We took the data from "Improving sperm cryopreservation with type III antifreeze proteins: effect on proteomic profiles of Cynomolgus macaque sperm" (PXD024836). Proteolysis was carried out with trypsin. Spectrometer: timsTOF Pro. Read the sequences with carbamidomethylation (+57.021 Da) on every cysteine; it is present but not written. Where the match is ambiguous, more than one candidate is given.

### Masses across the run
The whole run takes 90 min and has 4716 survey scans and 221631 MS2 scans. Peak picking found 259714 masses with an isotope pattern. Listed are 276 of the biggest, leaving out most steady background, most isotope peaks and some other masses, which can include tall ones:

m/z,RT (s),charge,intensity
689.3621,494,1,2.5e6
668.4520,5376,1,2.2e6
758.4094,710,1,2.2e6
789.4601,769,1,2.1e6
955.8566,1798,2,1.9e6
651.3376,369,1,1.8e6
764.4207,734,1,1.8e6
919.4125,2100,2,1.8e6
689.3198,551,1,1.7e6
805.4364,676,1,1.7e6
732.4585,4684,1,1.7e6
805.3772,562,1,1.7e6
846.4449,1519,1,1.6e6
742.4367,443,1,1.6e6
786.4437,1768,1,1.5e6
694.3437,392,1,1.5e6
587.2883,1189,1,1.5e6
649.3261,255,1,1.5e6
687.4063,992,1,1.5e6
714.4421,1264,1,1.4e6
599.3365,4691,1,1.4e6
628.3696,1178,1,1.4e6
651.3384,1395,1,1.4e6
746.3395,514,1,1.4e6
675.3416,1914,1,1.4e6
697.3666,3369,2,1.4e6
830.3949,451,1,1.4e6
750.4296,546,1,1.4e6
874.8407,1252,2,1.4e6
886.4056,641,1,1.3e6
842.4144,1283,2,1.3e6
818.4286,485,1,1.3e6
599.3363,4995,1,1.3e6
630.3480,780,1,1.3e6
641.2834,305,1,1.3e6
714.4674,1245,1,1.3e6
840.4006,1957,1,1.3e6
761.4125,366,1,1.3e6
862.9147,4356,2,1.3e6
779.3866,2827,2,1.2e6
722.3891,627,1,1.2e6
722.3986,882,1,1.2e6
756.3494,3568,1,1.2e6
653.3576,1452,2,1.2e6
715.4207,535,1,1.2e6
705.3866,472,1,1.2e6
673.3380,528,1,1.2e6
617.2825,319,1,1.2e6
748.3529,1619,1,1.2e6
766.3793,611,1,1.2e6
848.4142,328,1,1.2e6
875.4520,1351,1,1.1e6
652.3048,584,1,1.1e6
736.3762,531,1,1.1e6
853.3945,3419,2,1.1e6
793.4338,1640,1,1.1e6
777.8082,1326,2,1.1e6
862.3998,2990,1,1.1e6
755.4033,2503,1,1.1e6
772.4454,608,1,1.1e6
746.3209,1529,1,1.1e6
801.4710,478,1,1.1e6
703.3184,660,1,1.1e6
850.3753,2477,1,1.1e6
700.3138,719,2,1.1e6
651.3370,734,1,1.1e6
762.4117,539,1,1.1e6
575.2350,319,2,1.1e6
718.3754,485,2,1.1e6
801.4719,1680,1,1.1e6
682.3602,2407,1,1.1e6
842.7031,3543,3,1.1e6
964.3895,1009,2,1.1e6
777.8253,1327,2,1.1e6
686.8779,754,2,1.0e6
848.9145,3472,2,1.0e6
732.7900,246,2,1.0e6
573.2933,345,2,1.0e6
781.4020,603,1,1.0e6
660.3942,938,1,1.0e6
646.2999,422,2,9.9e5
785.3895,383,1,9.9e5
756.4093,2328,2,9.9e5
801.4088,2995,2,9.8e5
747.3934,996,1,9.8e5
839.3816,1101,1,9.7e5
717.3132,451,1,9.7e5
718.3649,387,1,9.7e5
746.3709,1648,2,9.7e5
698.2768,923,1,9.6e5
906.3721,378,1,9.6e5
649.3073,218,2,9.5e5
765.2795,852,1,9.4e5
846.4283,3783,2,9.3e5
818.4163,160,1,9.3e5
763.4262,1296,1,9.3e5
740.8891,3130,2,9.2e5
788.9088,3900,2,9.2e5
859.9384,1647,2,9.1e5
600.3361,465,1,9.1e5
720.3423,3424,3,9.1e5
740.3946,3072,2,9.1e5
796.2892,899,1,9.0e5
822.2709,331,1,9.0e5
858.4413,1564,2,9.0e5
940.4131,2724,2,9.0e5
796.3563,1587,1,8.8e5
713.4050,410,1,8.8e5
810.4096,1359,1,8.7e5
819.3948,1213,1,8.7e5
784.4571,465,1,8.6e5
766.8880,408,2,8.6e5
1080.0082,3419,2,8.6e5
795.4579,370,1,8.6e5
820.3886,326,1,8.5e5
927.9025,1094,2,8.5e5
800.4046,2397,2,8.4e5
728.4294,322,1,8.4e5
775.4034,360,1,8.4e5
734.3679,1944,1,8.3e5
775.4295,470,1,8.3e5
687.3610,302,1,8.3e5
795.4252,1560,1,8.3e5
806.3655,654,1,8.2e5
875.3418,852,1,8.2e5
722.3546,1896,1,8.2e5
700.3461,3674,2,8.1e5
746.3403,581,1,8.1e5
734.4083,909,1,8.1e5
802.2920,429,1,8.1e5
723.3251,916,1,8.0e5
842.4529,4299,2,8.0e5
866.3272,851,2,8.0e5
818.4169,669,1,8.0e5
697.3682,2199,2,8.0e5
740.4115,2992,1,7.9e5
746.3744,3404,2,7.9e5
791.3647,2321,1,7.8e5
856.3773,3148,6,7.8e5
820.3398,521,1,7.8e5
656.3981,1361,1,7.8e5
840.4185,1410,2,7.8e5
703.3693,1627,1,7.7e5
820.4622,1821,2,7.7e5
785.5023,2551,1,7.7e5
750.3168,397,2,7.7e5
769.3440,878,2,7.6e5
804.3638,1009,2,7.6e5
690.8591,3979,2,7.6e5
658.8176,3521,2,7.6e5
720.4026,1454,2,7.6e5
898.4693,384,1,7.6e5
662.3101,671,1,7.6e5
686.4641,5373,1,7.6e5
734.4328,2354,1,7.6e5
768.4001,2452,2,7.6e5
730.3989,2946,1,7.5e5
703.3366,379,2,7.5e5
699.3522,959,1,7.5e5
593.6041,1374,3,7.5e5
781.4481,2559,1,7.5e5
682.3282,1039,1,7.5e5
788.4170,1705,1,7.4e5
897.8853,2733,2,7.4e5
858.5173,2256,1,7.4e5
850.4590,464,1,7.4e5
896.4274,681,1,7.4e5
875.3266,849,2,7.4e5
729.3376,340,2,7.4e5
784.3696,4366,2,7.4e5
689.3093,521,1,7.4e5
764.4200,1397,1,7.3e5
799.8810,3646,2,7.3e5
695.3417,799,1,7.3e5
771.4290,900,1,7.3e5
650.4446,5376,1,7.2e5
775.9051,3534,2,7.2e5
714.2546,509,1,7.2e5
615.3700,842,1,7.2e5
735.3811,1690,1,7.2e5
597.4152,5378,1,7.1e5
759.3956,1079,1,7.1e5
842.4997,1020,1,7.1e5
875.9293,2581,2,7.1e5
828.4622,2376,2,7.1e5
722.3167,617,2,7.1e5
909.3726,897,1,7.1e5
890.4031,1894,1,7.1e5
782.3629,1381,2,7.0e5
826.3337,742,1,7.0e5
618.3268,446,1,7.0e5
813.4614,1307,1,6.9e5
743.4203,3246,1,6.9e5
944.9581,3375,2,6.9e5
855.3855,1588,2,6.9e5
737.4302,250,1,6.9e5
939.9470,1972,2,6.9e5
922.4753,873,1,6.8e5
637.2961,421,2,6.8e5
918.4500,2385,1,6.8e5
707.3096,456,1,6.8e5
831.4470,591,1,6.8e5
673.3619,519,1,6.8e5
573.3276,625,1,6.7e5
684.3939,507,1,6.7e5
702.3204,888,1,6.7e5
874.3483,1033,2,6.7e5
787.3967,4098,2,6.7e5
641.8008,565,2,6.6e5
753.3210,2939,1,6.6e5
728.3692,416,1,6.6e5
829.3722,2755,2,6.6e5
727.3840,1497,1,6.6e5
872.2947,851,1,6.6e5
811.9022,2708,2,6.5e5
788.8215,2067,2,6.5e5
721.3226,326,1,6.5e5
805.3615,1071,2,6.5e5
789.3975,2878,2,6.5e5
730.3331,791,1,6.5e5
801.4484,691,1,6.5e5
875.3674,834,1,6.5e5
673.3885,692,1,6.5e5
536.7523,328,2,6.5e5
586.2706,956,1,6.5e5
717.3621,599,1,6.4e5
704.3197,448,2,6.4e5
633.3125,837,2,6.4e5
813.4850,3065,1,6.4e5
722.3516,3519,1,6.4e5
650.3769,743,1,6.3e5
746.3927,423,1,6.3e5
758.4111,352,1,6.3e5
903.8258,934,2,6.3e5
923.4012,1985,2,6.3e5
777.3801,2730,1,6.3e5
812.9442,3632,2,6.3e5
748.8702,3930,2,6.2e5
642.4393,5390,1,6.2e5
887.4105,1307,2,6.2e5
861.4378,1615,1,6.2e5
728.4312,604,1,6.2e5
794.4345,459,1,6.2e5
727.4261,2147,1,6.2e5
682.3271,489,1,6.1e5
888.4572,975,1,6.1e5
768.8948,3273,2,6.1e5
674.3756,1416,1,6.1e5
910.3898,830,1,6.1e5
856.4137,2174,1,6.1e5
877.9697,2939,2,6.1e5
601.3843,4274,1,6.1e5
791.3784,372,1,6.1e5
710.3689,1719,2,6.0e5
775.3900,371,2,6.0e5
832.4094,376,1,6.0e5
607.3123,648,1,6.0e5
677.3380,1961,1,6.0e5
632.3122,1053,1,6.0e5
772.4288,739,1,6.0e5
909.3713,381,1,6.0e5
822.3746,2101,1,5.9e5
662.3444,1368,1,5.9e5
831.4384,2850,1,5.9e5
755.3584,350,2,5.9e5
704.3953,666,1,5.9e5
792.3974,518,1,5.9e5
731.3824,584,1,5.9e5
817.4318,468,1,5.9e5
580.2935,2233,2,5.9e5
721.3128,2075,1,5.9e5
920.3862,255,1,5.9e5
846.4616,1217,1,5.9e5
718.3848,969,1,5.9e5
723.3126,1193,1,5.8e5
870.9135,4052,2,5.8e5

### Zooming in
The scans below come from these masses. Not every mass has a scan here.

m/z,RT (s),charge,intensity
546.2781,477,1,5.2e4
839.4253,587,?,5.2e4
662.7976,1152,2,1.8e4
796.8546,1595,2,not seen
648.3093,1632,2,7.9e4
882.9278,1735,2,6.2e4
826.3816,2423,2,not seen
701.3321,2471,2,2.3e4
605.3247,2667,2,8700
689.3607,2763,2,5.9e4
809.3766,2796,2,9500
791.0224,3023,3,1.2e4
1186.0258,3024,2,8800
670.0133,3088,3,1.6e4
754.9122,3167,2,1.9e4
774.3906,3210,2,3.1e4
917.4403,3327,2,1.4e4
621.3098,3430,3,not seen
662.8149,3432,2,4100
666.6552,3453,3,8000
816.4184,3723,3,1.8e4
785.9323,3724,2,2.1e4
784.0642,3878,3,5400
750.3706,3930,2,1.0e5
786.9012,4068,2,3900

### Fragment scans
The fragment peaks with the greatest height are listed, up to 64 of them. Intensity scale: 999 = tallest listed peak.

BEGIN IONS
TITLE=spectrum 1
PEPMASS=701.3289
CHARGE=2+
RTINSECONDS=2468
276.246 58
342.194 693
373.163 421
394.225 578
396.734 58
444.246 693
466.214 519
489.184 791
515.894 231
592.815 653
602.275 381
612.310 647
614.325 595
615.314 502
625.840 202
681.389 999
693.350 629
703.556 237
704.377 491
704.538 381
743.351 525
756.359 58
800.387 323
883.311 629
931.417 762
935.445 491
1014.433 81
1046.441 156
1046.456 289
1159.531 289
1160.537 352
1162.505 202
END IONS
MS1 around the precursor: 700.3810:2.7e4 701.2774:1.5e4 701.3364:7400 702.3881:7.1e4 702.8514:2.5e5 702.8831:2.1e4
Identified fragments: 931.417 = y(8), 614.325 = y(5), 743.351 = y(6), 466.214 = y(8)(2+), 602.275 = b(5), 1160.537 = y(10) M+1, 800.387 = y(7), 1046.456 = y(9), 1159.531 = y(10)
Interpretation: ELLDMGETTHQK - fairly high, 90%

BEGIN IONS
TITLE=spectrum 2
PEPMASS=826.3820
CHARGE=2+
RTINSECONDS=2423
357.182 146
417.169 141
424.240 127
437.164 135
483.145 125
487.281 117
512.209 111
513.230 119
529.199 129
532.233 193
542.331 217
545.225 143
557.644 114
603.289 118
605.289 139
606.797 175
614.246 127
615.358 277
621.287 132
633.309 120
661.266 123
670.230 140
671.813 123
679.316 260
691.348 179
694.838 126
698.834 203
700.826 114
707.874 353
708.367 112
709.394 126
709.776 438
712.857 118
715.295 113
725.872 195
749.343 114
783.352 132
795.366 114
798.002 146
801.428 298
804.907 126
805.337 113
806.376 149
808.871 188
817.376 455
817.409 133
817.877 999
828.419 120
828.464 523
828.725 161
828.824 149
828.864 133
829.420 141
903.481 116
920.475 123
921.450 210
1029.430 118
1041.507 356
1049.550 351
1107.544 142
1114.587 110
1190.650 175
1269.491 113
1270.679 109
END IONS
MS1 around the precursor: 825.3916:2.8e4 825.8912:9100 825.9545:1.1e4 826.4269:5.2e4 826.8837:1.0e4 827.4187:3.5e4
Identified fragments: 817.877 = p-NH3(2+), 817.376 = p-H2O(2+), 691.348 = y(5), 806.376 = y(6), 545.225 = b(4), 1107.544 = y(9), 614.246 = b(5)-H2O, 715.295 = b(6)-H2O
Interpretation: QEWTSTLDKDCIR - very low, 30%; alternatively other - medium, 70%

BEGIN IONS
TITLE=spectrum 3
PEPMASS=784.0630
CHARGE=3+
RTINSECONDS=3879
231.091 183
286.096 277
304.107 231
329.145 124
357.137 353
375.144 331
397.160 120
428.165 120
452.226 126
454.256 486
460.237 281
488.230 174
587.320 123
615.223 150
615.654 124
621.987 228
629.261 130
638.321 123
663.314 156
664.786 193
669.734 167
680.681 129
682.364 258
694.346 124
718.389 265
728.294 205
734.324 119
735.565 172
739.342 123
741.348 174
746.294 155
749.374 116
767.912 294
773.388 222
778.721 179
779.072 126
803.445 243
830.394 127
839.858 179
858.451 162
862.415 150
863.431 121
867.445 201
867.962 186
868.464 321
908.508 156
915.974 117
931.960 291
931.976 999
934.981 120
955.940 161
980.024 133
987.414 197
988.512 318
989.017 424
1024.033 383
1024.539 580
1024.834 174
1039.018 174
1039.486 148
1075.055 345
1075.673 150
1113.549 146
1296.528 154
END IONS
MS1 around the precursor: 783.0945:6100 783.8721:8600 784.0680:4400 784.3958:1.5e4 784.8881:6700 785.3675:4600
Identified fragments: 931.976 = y(16)(2+), 1024.539 = y(18)(2+) M+1, 454.256 = y(7)(2+), 989.017 = y(17)(2+) M+1, 1024.033 = y(18)(2+), 357.137 = b(4)-H2O, 375.144 = b(4), 988.512 = y(17)(2+), 460.237 = a(5), 682.364 = y(11)(2+), 488.230 = b(5), 858.451 = y(15)-H2O(2+)
Interpretation: SDTALEEAVAEVLDHRPIEQK - fairly high, 90%

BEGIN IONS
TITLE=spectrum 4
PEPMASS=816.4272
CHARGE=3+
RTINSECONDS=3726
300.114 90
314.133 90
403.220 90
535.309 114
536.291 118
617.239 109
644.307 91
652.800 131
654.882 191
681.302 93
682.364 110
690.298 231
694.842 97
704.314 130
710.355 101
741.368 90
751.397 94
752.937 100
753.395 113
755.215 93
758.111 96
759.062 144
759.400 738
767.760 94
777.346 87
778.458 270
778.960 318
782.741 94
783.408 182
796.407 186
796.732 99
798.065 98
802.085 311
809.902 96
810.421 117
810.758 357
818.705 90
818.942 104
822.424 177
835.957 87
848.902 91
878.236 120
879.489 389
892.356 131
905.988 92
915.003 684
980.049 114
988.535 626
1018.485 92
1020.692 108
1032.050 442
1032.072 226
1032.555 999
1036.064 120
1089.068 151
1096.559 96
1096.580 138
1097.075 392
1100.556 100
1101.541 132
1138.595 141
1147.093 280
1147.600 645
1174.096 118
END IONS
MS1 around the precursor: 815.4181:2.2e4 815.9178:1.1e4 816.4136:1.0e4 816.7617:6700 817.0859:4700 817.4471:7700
Identified fragments: 915.003 = y(17)(2+), 1147.600 = y(21)(2+) M+1, 988.535 = y(18)(2+), 879.489 = y(16)(2+), 810.758 = p-NH3(3+), 778.960 = y(14)(2+) M+1, 1147.093 = y(21)(2+), 778.458 = y(14)(2+), 690.298 = b(7), 1032.072 = y(19)(2+), 1138.595 = y(21)-NH3(2+), 1096.580 = y(20)(2+), 892.356 = b(9), 1174.096 = y(22)-NH3(2+), 810.421 = p-H2O(3+), 535.309 = y(10)(2+), 980.049 = y(18)-NH3(2+), 1100.556 = b(21)(2+), 905.988 = y(17)-H2O(2+), 300.114 = SDP internal, 777.346 = b(8), 835.957 = y(15)(2+)
Interpretation: T[Dehydrated]ATESFASDPILYRPVAVALDTK - very low, 35%; alternatively other - medium, 65%

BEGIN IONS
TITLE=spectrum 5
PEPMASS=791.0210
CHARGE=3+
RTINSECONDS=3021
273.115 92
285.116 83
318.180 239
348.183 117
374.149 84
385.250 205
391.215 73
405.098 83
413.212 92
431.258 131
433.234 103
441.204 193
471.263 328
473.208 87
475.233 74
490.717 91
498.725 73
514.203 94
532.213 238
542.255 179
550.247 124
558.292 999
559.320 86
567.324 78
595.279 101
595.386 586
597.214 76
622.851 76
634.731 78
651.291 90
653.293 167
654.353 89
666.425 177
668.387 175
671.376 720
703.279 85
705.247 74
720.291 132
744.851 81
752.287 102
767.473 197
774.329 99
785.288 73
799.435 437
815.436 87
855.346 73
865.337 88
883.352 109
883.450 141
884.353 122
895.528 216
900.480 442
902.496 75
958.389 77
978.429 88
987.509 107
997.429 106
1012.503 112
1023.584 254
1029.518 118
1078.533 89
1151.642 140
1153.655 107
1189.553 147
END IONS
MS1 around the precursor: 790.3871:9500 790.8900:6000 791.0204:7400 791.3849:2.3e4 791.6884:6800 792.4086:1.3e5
Identified fragments: 558.292 = y(5), 671.376 = y(6), 900.480 = y(8), 799.435 = y(7), 471.263 = y(4), 532.213 = b(5), 1189.553 = y(10), 883.450 = y(8)-NH3, 720.291 = b(7), 884.353 = b(8) M+1, 1029.518 = y(9), 1012.503 = y(9)-NH3, 883.352 = b(8), 595.279 = y(10)(2+), 514.203 = b(5)-H2O, 273.115 = b(3), 654.353 = y(6)-NH3, 865.337 = b(8)-H2O, 978.429 = b(9)-H2O, 744.851 = y(13)(2+), 391.215 = y(7)-H2O(2+)
Interpretation: GTNCVTSYLADCETQLSQAPR - high, 99%
Further peaks fit a co-eluting peptide: VFALQQQTAPLPLR, charge 2, m/z 791.45; its peaks: 318.180 = b(3), 385.250 = y(3), 431.258 = b(4), 559.320 = b(5), 595.386 = y(5), 666.425 = y(6), 767.473 = y(7), 815.436 = b(7), 895.528 = y(8), 987.509 = b(9), 1023.584 = y(9), 1151.642 = y(10)

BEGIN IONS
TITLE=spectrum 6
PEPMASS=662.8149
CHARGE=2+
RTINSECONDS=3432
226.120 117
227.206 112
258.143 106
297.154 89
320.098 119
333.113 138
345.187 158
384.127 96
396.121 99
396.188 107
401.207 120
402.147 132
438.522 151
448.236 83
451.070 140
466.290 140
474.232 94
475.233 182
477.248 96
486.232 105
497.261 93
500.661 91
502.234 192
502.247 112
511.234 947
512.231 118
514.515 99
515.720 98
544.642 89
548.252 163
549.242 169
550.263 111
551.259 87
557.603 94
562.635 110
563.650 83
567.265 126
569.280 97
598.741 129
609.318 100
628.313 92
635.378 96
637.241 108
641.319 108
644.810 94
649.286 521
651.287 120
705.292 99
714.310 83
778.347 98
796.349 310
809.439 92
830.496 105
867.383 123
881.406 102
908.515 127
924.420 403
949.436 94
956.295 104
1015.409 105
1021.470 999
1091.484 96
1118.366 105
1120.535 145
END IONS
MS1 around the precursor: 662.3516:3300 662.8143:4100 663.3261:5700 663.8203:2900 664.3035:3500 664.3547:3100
Identified fragments: 1021.470 = y(10), 511.234 = y(10)(2+), 649.286 = y(6), 924.420 = y(9), 796.349 = y(7), 502.234 = y(10)-H2O(2+), 548.252 = y(5), 1120.535 = y(11), 867.383 = y(8), 401.207 = b(4), 778.347 = y(7)-H2O, 1091.484 = b(11), 474.232 = PGAFT internal
Interpretation: FGVPGAFTPGCSK - high, 99%

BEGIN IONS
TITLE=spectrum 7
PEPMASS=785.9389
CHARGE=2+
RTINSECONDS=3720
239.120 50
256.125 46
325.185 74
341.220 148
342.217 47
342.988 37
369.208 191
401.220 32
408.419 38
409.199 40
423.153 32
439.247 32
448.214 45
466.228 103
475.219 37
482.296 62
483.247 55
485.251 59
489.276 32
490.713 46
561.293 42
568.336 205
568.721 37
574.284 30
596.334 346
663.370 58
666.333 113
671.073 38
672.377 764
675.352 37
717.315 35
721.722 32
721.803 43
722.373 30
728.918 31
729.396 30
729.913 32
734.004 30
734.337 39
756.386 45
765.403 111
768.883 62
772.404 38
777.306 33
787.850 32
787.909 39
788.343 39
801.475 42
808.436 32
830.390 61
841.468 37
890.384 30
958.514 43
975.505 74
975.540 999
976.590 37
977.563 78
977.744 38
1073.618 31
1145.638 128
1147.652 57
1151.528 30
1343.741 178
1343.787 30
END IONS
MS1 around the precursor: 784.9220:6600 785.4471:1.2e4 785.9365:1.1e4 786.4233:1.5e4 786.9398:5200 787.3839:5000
Identified fragments: 975.540 = y(8), 672.377 = y(12)(2+), 596.334 = b(6), 568.336 = a(6), 369.208 = LPTG internal, 1343.741 = y(12), 1145.638 = y(10), 666.333 = y(5), 765.403 = y(6), 466.228 = b(5)-NH3, 325.185 = b(3), 663.370 = y(12)-H2O(2+), 483.247 = b(5), 256.125 = PTG internal, 958.514 = y(8)-NH3, 409.199 = b(4)-NH3, 728.918 = y(13)(2+)
Interpretation: NLPTGIPIVYELNK - high, 99%

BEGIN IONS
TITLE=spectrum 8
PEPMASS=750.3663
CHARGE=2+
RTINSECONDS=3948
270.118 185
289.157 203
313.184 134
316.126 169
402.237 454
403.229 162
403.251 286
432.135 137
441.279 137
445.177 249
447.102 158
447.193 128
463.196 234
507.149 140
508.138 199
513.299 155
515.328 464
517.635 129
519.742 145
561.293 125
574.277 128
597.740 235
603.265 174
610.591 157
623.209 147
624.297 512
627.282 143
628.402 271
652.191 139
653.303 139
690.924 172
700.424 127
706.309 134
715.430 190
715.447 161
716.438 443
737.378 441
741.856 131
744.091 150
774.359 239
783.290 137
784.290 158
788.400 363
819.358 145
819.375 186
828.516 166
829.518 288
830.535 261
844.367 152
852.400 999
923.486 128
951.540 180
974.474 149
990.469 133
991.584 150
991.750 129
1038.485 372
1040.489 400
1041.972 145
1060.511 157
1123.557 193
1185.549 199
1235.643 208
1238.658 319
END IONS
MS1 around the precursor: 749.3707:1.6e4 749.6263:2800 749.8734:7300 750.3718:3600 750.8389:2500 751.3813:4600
Identified fragments: 852.400 = y(8), 624.297 = y(6), 737.378 = y(7), 1038.485 = y(9), 1185.549 = y(10), 519.742 = y(9)(2+), 741.856 = p-NH3(2+)
Interpretation: KWFWDLATGTM[Oxidation]K - medium, 65%; alternatively other - very low, 35%

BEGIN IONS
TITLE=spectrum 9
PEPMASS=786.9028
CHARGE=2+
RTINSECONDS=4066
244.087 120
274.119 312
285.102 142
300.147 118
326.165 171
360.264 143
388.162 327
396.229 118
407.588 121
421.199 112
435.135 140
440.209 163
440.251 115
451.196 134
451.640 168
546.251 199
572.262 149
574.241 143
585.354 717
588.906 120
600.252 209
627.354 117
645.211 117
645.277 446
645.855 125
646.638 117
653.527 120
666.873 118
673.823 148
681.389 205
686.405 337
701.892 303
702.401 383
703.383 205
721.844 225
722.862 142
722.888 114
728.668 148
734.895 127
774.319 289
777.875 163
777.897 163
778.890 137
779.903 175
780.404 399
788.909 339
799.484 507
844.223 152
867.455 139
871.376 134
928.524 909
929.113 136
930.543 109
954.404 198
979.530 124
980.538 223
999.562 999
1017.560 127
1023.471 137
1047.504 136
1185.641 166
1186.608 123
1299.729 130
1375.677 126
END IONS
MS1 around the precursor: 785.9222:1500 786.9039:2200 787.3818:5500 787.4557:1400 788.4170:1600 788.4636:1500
Identified fragments: 999.562 = y(9), 928.524 = y(8), 585.354 = y(5), 799.484 = y(7), 645.277 = b(5), 686.405 = y(6), 388.162 = b(3), 274.119 = b(2), 774.319 = b(6), 721.844 = y(12)-NH3(2+), 326.165 = PEV internal, 1185.641 = y(10), 777.897 = p-H2O(2+), 574.241 = b(4)
Interpretation: LCNWAELTPEVLK - high, 99%

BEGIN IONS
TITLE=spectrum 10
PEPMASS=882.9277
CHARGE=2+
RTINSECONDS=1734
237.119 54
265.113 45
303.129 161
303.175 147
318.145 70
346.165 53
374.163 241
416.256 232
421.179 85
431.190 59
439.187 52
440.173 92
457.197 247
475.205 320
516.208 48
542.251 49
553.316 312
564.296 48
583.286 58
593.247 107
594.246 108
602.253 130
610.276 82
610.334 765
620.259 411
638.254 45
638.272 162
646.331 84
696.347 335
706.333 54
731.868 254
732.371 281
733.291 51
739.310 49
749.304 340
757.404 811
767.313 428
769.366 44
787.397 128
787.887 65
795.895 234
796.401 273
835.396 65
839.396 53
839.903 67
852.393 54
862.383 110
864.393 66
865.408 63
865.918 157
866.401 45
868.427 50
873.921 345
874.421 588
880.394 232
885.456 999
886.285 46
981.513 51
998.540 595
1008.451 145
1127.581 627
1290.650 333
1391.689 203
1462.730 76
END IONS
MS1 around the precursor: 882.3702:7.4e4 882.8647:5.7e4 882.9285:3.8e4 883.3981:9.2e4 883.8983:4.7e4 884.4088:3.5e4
Identified fragments: 885.456 = y(7), 757.404 = y(6), 610.334 = y(5), 1127.581 = y(9), 998.540 = y(8), 874.421 = p-NH3(2+), 767.313 = b(7), 620.259 = b(6)-H2O, 873.921 = p-H2O(2+), 749.304 = b(7)-H2O, 696.347 = y(11)(2+), 1290.650 = y(10), 475.205 = b(5), 553.316 = y(4), 732.371 = y(12)(2+) M+1, 796.401 = y(13)(2+) M+1, 731.868 = y(12)(2+), 457.197 = b(5)-H2O, 374.163 = b(4), 795.895 = y(13)(2+), 416.256 = y(3), 880.394 = b(8), 1391.689 = y(11), 638.272 = b(6), 303.129 = b(3), 303.175 = y(2), 1008.451 = b(9), 862.383 = b(8)-H2O, 610.276 = a(6), 1462.730 = y(12), 237.119 = TY-CO internal, 981.513 = y(8)-NH3, 868.427 = y(7)-NH3, 564.296 = y(9)(2+), 265.113 = TY internal
Interpretation: SSQATYEIQFGHLQR - high, 99%

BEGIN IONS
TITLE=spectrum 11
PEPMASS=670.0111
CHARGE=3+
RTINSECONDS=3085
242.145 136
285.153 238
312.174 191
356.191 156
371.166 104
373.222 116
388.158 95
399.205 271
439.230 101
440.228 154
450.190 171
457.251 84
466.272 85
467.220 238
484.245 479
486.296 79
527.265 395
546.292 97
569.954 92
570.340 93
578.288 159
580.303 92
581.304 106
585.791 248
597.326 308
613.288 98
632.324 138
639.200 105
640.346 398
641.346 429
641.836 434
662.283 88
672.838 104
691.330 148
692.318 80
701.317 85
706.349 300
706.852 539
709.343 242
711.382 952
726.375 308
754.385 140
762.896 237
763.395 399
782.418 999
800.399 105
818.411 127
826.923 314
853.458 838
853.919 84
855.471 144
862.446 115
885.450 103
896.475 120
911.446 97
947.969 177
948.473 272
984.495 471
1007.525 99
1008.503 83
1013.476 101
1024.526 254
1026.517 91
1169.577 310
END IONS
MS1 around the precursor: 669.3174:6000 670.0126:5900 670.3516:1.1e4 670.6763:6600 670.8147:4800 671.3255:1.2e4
Identified fragments: 782.418 = y(7), 711.382 = y(6), 853.458 = y(8), 484.245 = b(5), 984.495 = y(9), 641.836 = y(12)(2+), 763.395 = y(14)(2+) M+1, 640.346 = y(5), 527.265 = y(4), 826.923 = y(15)(2+), 1169.577 = y(11), 726.375 = b(7), 597.326 = b(6), 706.349 = y(13)(2+), 948.473 = y(18)(2+) M+1, 399.205 = y(3), 1024.526 = b(10), 709.343 = b(7)-NH3, 285.153 = b(3), 467.220 = b(5)-NH3, 762.896 = y(14)(2+), 312.174 = y(2), 947.969 = y(18)(2+), 356.191 = b(4), 754.385 = y(14)-NH3(2+), 818.411 = y(15)-NH3(2+), 896.475 = b(9), 862.446 = y(16)(2+), 371.166 = GNAQ internal, 580.303 = b(6)-NH3, 853.919 = y(16)-NH3(2+)
Interpretation: IGNAQIELGQMAAALQSHR - high, 99%

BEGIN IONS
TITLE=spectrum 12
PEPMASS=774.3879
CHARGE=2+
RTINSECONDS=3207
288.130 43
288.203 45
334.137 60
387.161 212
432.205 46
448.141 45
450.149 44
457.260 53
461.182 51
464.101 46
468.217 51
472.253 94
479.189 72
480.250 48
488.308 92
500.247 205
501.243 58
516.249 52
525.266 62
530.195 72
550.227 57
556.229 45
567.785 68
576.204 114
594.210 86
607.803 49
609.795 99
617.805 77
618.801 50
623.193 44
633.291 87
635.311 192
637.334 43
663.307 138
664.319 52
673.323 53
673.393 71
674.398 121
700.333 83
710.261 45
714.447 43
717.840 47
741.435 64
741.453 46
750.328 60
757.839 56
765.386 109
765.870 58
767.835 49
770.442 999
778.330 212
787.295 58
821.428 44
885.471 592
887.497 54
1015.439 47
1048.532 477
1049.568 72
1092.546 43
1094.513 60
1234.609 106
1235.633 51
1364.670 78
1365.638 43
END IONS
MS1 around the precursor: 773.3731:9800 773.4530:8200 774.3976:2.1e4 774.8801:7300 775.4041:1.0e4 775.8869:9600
Identified fragments: 770.442 = y(7), 885.471 = y(8), 1048.532 = y(9), 778.330 = b(6), 387.161 = AEW internal, 500.247 = b(4), 635.311 = a(5), 663.307 = b(5), 765.386 = p-H2O(2+), 1234.609 = y(10), 472.253 = a(4), 488.308 = y(4), 594.210 = EWYD internal, 617.805 = y(10)(2+), 479.189 = EWY internal, 673.393 = y(6), 765.870 = p-NH3(2+), 550.227 = AEWY internal, 673.323 = y(11)-H2O(2+), 516.249 = y(9)-NH3(2+), 717.840 = y(12)(2+), 288.203 = y(2)
Interpretation: IAEWYDPNASLLR - high, 99%

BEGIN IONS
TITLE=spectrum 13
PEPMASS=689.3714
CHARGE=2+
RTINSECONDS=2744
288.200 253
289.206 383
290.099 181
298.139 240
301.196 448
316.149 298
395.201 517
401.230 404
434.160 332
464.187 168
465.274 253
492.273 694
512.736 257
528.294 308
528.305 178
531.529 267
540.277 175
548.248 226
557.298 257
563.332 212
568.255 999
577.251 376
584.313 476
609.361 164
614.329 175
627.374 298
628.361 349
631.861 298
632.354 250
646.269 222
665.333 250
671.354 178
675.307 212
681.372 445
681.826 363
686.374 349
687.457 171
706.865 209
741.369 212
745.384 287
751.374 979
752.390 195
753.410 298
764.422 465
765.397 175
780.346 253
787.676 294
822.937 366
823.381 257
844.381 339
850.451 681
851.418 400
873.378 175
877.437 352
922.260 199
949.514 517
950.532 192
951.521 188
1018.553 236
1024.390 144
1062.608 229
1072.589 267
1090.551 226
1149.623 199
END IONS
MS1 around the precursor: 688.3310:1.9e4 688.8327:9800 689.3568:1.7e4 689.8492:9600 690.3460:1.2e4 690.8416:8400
Identified fragments: 751.374 = y(7), 850.451 = y(8), 949.514 = y(9), 764.422 = b(7), 316.149 = b(3), 627.374 = b(6), 631.861 = y(12)(2+), 557.298 = y(5), 288.200 = y(2), 298.139 = b(3)-H2O, 1062.608 = y(10), 1090.551 = b(11), 1149.623 = y(11), 528.305 = b(5), 540.277 = y(5)-NH3, 614.329 = y(6), 609.361 = b(6)-H2O
Interpretation: N[Deamidated]LSLVVHGPGDLR - medium, 75%; alternatively N[Deamidated]LSLVVHGPGDIR - very low, 20%
These differ only by I and L, which have the same mass.

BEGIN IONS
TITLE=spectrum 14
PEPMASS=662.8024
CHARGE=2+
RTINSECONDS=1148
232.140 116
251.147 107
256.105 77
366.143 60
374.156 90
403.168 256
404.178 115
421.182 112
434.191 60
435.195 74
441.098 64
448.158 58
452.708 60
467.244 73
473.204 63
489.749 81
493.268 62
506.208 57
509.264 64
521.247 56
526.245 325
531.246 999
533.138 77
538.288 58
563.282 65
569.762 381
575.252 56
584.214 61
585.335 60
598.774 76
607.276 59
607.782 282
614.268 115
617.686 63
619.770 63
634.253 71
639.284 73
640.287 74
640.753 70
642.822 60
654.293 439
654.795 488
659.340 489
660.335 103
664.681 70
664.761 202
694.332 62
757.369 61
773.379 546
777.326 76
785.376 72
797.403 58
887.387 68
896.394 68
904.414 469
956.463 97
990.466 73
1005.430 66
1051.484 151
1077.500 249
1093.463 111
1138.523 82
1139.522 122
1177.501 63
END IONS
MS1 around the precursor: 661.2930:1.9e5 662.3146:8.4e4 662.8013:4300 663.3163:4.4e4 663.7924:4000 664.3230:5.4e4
Identified fragments: 531.246 = y(5), 773.379 = y(7), 659.340 = y(6), 654.795 = p-NH3(2+) M+1, 904.414 = y(8), 654.293 = p-NH3(2+), 569.762 = y(10)(2+), 526.245 = y(9)(2+), 403.168 = b(3)-H2O, 1051.484 = y(9), 232.140 = y(2), 421.182 = b(3), 1093.463 = b(9), 1138.523 = y(10), 256.105 = b(2)-H2O, 777.326 = b(6)-NH3, 887.387 = y(8)-NH3, 434.191 = y(4), 452.708 = y(8)(2+), 366.143 = SFM internal, 521.247 = FMNK internal
Interpretation: WSFMNKPSDGR - high, 99%

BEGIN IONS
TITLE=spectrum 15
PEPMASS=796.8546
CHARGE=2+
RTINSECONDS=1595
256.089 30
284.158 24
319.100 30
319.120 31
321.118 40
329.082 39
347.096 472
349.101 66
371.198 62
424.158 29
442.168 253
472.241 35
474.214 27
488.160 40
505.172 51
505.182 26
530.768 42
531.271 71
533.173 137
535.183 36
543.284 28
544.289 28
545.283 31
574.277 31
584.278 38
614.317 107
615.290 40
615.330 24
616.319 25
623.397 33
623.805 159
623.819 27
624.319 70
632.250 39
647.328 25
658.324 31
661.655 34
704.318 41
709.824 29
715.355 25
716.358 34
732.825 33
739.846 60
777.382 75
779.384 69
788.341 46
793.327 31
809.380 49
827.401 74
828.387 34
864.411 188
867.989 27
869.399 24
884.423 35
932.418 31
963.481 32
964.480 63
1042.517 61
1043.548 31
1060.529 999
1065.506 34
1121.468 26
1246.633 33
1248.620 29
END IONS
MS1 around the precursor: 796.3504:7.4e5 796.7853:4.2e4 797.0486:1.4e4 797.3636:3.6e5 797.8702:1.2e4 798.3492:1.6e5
Identified fragments: 1060.529 = y(10), 347.096 = b(3), 864.411 = y(8), 533.173 = b(4), 614.317 = y(6), 777.382 = y(7), 371.198 = y(3), 1042.517 = y(10)-H2O, 788.341 = p-NH3(2+), 530.768 = y(10)(2+), 615.290 = y(11)-NH3(2+), 329.082 = b(3)-H2O, 472.241 = y(4), 1246.633 = y(11), 963.481 = y(9), 319.100 = a(3), 543.284 = y(5), 623.819 = y(11)(2+), 1121.468 = b(10), 505.182 = a(4), 284.158 = PVS internal
Interpretation: DACWPVSYAATHSK - high, 99%

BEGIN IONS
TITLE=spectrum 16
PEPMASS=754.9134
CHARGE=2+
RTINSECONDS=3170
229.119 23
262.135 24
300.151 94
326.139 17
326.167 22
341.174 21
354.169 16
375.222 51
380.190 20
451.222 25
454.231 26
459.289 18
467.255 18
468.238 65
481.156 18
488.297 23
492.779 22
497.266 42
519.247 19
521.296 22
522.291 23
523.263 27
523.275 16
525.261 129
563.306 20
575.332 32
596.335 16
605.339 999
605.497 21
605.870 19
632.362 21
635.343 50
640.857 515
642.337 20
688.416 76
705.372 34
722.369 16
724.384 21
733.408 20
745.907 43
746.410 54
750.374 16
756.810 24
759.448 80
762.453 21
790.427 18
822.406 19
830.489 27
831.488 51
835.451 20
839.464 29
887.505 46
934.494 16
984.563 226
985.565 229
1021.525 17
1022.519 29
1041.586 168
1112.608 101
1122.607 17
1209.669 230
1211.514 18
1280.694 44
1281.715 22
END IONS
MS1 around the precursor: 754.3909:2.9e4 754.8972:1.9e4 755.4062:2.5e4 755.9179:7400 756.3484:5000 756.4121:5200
Identified fragments: 605.339 = y(13)(2+), 640.857 = y(14)(2+), 1209.669 = y(13), 985.565 = y(10) M+1, 984.563 = y(10), 1041.586 = y(11), 525.261 = b(6), 1112.608 = y(12), 300.151 = b(3), 759.448 = y(7), 688.416 = y(6), 468.238 = b(5), 746.410 = p-NH3(2+), 375.222 = y(3), 887.505 = y(9), 1280.694 = y(14), 745.907 = p-H2O(2+), 497.266 = a(6), 705.372 = y(15)(2+), 575.332 = y(5), 830.489 = y(8), 451.222 = PAGPGA internal, 262.135 = y(2), 229.119 = b(2), 488.297 = y(4), 492.779 = y(10)(2+), 521.296 = y(11)(2+), 380.190 = PAGPG internal, 1021.525 = b(12), 750.374 = b(9), 596.335 = y(13)-H2O(2+), 934.494 = b(11)
Interpretation: VEAPAGPGAALSILDK - high, 99%

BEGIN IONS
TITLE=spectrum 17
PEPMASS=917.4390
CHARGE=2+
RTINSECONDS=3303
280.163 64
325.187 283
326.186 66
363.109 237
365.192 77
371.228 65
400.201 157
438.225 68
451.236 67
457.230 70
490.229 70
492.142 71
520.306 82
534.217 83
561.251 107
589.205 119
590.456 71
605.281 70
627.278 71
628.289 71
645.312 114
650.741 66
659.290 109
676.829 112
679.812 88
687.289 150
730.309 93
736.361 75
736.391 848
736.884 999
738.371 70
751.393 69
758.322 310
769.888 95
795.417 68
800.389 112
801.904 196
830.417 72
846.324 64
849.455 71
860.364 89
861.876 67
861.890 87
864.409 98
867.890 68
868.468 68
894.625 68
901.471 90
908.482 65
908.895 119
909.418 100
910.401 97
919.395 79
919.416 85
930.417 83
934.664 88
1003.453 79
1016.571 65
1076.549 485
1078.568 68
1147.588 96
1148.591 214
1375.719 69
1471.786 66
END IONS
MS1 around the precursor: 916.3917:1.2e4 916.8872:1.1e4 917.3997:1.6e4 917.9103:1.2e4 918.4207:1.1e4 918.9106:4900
Identified fragments: 736.391 = y(13)(2+), 1076.549 = y(9), 758.322 = b(7), 363.109 = b(3), 801.904 = y(14)(2+), 687.289 = b(6), 659.290 = a(6), 1147.588 = y(10), 751.393 = y(6), 1471.786 = y(13), 371.228 = y(3)-NH3
Interpretation: CAMPQVAPDLYAELQK - medium, 80%; alternatively other - very low, 20%

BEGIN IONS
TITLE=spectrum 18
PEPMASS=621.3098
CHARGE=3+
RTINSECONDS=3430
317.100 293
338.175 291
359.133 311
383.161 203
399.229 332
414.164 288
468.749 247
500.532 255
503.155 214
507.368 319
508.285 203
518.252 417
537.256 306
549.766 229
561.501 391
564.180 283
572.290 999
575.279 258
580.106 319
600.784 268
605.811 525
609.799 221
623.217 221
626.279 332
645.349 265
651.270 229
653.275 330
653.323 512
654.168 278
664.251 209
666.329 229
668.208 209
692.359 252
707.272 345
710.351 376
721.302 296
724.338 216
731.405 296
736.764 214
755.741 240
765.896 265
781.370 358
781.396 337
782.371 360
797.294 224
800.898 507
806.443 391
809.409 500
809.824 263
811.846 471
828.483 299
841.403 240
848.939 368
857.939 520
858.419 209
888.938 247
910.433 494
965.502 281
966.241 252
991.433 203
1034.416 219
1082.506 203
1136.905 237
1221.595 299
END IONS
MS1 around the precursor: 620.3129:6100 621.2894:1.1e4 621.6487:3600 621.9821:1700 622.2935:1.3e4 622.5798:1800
Identified fragments: 857.939 = y(18)(2+), 653.323 = y(7), 800.898 = y(17)-NH3(2+), 809.409 = y(17)(2+), 910.433 = y(10), 848.939 = y(18)-H2O(2+), 600.784 = y(13)-NH3(2+), 645.349 = b(6), 765.896 = y(16)(2+), 858.419 = b(18)(2+)
Interpretation: FPSLSLHGIEGAFSGSGAK - fairly high, 90%

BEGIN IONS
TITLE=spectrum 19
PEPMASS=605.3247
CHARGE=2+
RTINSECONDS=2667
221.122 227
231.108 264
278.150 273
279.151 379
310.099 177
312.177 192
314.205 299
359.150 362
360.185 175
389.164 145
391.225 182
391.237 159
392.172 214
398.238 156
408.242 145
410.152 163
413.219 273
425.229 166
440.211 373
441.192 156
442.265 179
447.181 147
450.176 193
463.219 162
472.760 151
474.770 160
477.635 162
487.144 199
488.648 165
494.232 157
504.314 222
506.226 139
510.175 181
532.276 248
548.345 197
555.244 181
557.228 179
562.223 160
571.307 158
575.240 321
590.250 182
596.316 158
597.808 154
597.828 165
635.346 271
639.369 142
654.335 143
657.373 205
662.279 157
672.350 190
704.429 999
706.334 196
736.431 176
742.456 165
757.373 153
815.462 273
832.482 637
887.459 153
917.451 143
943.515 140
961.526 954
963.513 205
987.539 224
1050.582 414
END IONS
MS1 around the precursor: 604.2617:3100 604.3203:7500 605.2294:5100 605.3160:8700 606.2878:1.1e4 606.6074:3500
Identified fragments: 704.429 = y(6), 961.526 = y(8), 832.482 = y(7), 359.150 = TEQ internal, 575.240 = b(5)-H2O, 314.205 = SLL internal, 278.150 = y(2), 815.462 = y(7)-NH3, 231.108 = b(2)-H2O, 221.122 = a(2), 504.314 = y(4), 706.334 = b(6), 391.237 = y(3), 596.316 = p-H2O(2+), 472.760 = y(8)-NH3(2+), 943.515 = y(8)-H2O, 506.226 = b(4)
Interpretation: FTEQSLLIMK - medium, 80%; alternatively FTEQSIIIMK - very low, 20%
These differ only by I and L, which have the same mass.

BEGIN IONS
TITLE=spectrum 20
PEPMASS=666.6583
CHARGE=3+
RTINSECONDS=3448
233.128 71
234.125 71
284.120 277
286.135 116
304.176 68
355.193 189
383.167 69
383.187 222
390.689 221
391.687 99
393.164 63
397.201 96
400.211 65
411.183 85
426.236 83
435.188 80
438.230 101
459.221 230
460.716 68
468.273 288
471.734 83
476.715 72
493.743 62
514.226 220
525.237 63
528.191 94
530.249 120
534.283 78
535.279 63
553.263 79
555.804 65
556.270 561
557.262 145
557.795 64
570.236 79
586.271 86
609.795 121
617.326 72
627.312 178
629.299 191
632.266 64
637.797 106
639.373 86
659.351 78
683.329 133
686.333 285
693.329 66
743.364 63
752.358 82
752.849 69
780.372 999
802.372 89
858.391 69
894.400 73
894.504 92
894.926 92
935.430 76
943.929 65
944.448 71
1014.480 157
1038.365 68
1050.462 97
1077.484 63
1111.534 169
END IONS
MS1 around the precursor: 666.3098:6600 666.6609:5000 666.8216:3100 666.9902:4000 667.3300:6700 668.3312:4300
Identified fragments: 780.372 = y(7), 556.270 = y(10)(2+), 686.333 = y(12)(2+), 284.120 = PAD internal, 459.221 = y(8)(2+), 383.187 = PADV internal, 390.689 = y(7)(2+), 514.226 = PADVM internal, 627.312 = b(6), 1111.534 = y(10), 1014.480 = y(9), 683.329 = y(6), 609.795 = b(11)(2+), 286.135 = ADV internal, 637.797 = y(11)(2+), 397.201 = b(4), 586.271 = y(5), 426.236 = y(4), 894.400 = y(16)(2+)
Interpretation: LPADVMPYPPHPPCPPGR - high, 99%

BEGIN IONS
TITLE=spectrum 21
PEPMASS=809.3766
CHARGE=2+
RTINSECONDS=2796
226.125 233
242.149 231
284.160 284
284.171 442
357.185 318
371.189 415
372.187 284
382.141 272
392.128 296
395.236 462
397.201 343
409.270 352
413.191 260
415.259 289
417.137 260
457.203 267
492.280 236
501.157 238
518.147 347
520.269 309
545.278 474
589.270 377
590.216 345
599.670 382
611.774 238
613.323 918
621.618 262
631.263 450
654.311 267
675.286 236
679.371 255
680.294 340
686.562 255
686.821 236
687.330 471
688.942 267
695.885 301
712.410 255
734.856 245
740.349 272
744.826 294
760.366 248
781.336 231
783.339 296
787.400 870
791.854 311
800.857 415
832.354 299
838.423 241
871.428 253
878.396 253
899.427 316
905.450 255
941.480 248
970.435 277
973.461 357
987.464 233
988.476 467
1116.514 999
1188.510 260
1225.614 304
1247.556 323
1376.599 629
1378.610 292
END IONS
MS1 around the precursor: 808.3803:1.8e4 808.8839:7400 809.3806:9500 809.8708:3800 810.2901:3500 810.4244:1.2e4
Identified fragments: 1116.514 = y(9), 787.400 = y(6), 1376.599 = y(11), 545.278 = y(4), 631.263 = b(5), 284.171 = y(2), 371.189 = b(3), 800.857 = p-NH3(2+), 680.294 = y(11)-NH3(2+), 1247.556 = y(10), 899.427 = y(7)-NH3, 987.464 = y(8), 242.149 = b(2)
Interpretation: IQEMEAELENFHK - high, 99%

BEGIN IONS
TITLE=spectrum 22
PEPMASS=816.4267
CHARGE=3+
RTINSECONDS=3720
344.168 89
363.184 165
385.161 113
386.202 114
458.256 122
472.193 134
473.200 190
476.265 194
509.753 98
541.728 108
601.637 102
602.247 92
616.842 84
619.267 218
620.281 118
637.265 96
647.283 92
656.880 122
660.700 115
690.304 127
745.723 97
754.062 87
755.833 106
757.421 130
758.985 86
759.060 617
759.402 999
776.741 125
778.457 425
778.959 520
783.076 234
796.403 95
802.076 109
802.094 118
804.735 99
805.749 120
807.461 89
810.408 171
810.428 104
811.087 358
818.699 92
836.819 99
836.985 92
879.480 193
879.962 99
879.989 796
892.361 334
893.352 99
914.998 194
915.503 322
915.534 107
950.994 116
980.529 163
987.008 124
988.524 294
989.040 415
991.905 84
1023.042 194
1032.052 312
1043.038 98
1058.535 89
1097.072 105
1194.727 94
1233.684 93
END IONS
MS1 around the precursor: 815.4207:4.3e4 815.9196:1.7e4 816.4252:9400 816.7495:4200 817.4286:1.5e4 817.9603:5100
Identified fragments: 759.060 = y(21)(3+), 778.959 = y(14)(2+) M+1, 778.457 = y(14)(2+), 892.361 = b(9), 915.503 = y(17)(2+) M+1, 1032.052 = y(19)(2+), 988.524 = y(18)(2+), 619.267 = b(6), 476.265 = y(4), 914.998 = y(17)(2+), 1023.042 = y(19)-H2O(2+), 879.480 = y(16)(2+), 363.184 = y(3), 472.193 = b(5), 690.304 = b(7), 458.256 = y(4)-H2O, 950.994 = b(18)(2+), 385.161 = b(4), 810.428 = p-H2O(3+), 1043.038 = b(20)(2+), 616.842 = y(11)(2+)
Interpretation: TAT[Dehydrated]ESFASDPILYRPVAVALDTK - very low, 10%; alternatively T[Dehydrated]ATESFASDPILYRPVAVALDTK - very low, 10%; alternatively TATE[Dehydrated]SFASDPILYRPVAVALDTK - very low, 5%; alternatively TATES[Dehydrated]FASDPILYRPVAVALDTK - very low, 5%; alternatively other - medium, 70%
The peaks do not settle the modification site.

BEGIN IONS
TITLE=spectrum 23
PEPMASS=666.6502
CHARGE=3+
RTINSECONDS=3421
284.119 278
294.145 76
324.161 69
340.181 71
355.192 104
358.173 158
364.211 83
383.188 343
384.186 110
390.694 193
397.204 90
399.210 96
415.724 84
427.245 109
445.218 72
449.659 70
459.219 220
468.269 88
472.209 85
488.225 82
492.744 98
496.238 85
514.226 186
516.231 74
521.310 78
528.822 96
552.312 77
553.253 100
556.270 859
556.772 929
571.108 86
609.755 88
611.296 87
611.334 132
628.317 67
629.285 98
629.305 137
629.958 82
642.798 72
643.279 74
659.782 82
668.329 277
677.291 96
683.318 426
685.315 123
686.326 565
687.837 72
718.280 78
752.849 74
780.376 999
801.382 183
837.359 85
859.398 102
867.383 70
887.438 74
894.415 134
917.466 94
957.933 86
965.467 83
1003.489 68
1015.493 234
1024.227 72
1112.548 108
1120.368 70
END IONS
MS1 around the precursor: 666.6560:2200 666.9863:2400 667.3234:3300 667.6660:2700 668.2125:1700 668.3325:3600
The same precursor as scan 20 and at about the same time. The peaks in common include scan 20's b(4), y(6), y(7), y(7)(2+), y(8)(2+), y(10)(2+), y(12)(2+) and y(16)(2+).
Identified fragments: 780.376 = y(7), 556.772 = y(10)(2+) M+1, 556.270 = y(10)(2+), 686.326 = y(12)(2+), 683.318 = y(6), 383.188 = PADV internal, 284.119 = PAD internal, 459.219 = y(8)(2+), 390.694 = y(7)(2+), 514.226 = PADVM internal, 801.382 = y(14)(2+), 358.173 = PYP internal, 894.415 = y(16)(2+), 629.285 = y(11)-NH3(2+), 397.204 = b(4), 887.438 = b(8)
Interpretation: LPADVMPYPPHPPCPPGR - fairly high, 90%

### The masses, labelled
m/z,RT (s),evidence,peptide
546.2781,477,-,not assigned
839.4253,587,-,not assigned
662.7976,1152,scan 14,WSFMNKPSDGR
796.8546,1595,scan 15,DACWPVSYAATHSK
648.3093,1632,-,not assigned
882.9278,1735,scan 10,SSQATYEIQFGHLQR
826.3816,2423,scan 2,QEWTSTLDKDCIR (only a guess)
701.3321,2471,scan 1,ELLDMGETTHQK
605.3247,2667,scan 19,FTEQSLLIMK (I or L uncertain)
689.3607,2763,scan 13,N[Deamidated]LSLVVHGPGDLR (I or L uncertain)
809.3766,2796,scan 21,IQEMEAELENFHK
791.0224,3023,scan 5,GTNCVTSYLADCETQLSQAPR
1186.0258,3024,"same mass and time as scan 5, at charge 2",GTNCVTSYLADCETQLSQAPR
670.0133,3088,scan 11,IGNAQIELGQMAAALQSHR
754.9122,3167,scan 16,VEAPAGPGAALSILDK
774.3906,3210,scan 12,IAEWYDPNASLLR
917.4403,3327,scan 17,CAMPQVAPDLYAELQK (uncertain)
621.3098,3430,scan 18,FPSLSLHGIEGAFSGSGAK
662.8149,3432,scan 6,FGVPGAFTPGCSK
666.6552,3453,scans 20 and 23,LPADVMPYPPHPPCPPGR
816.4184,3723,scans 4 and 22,T[Dehydrated]ATESFASDPILYRPVAVALDTK (only a guess)
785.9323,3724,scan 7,NLPTGIPIVYELNK
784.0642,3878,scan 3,SDTALEEAVAEVLDHRPIEQK
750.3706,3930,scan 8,KWFWDLATGTM[Oxidation]K (uncertain)
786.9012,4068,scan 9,LCNWAELTPEVLK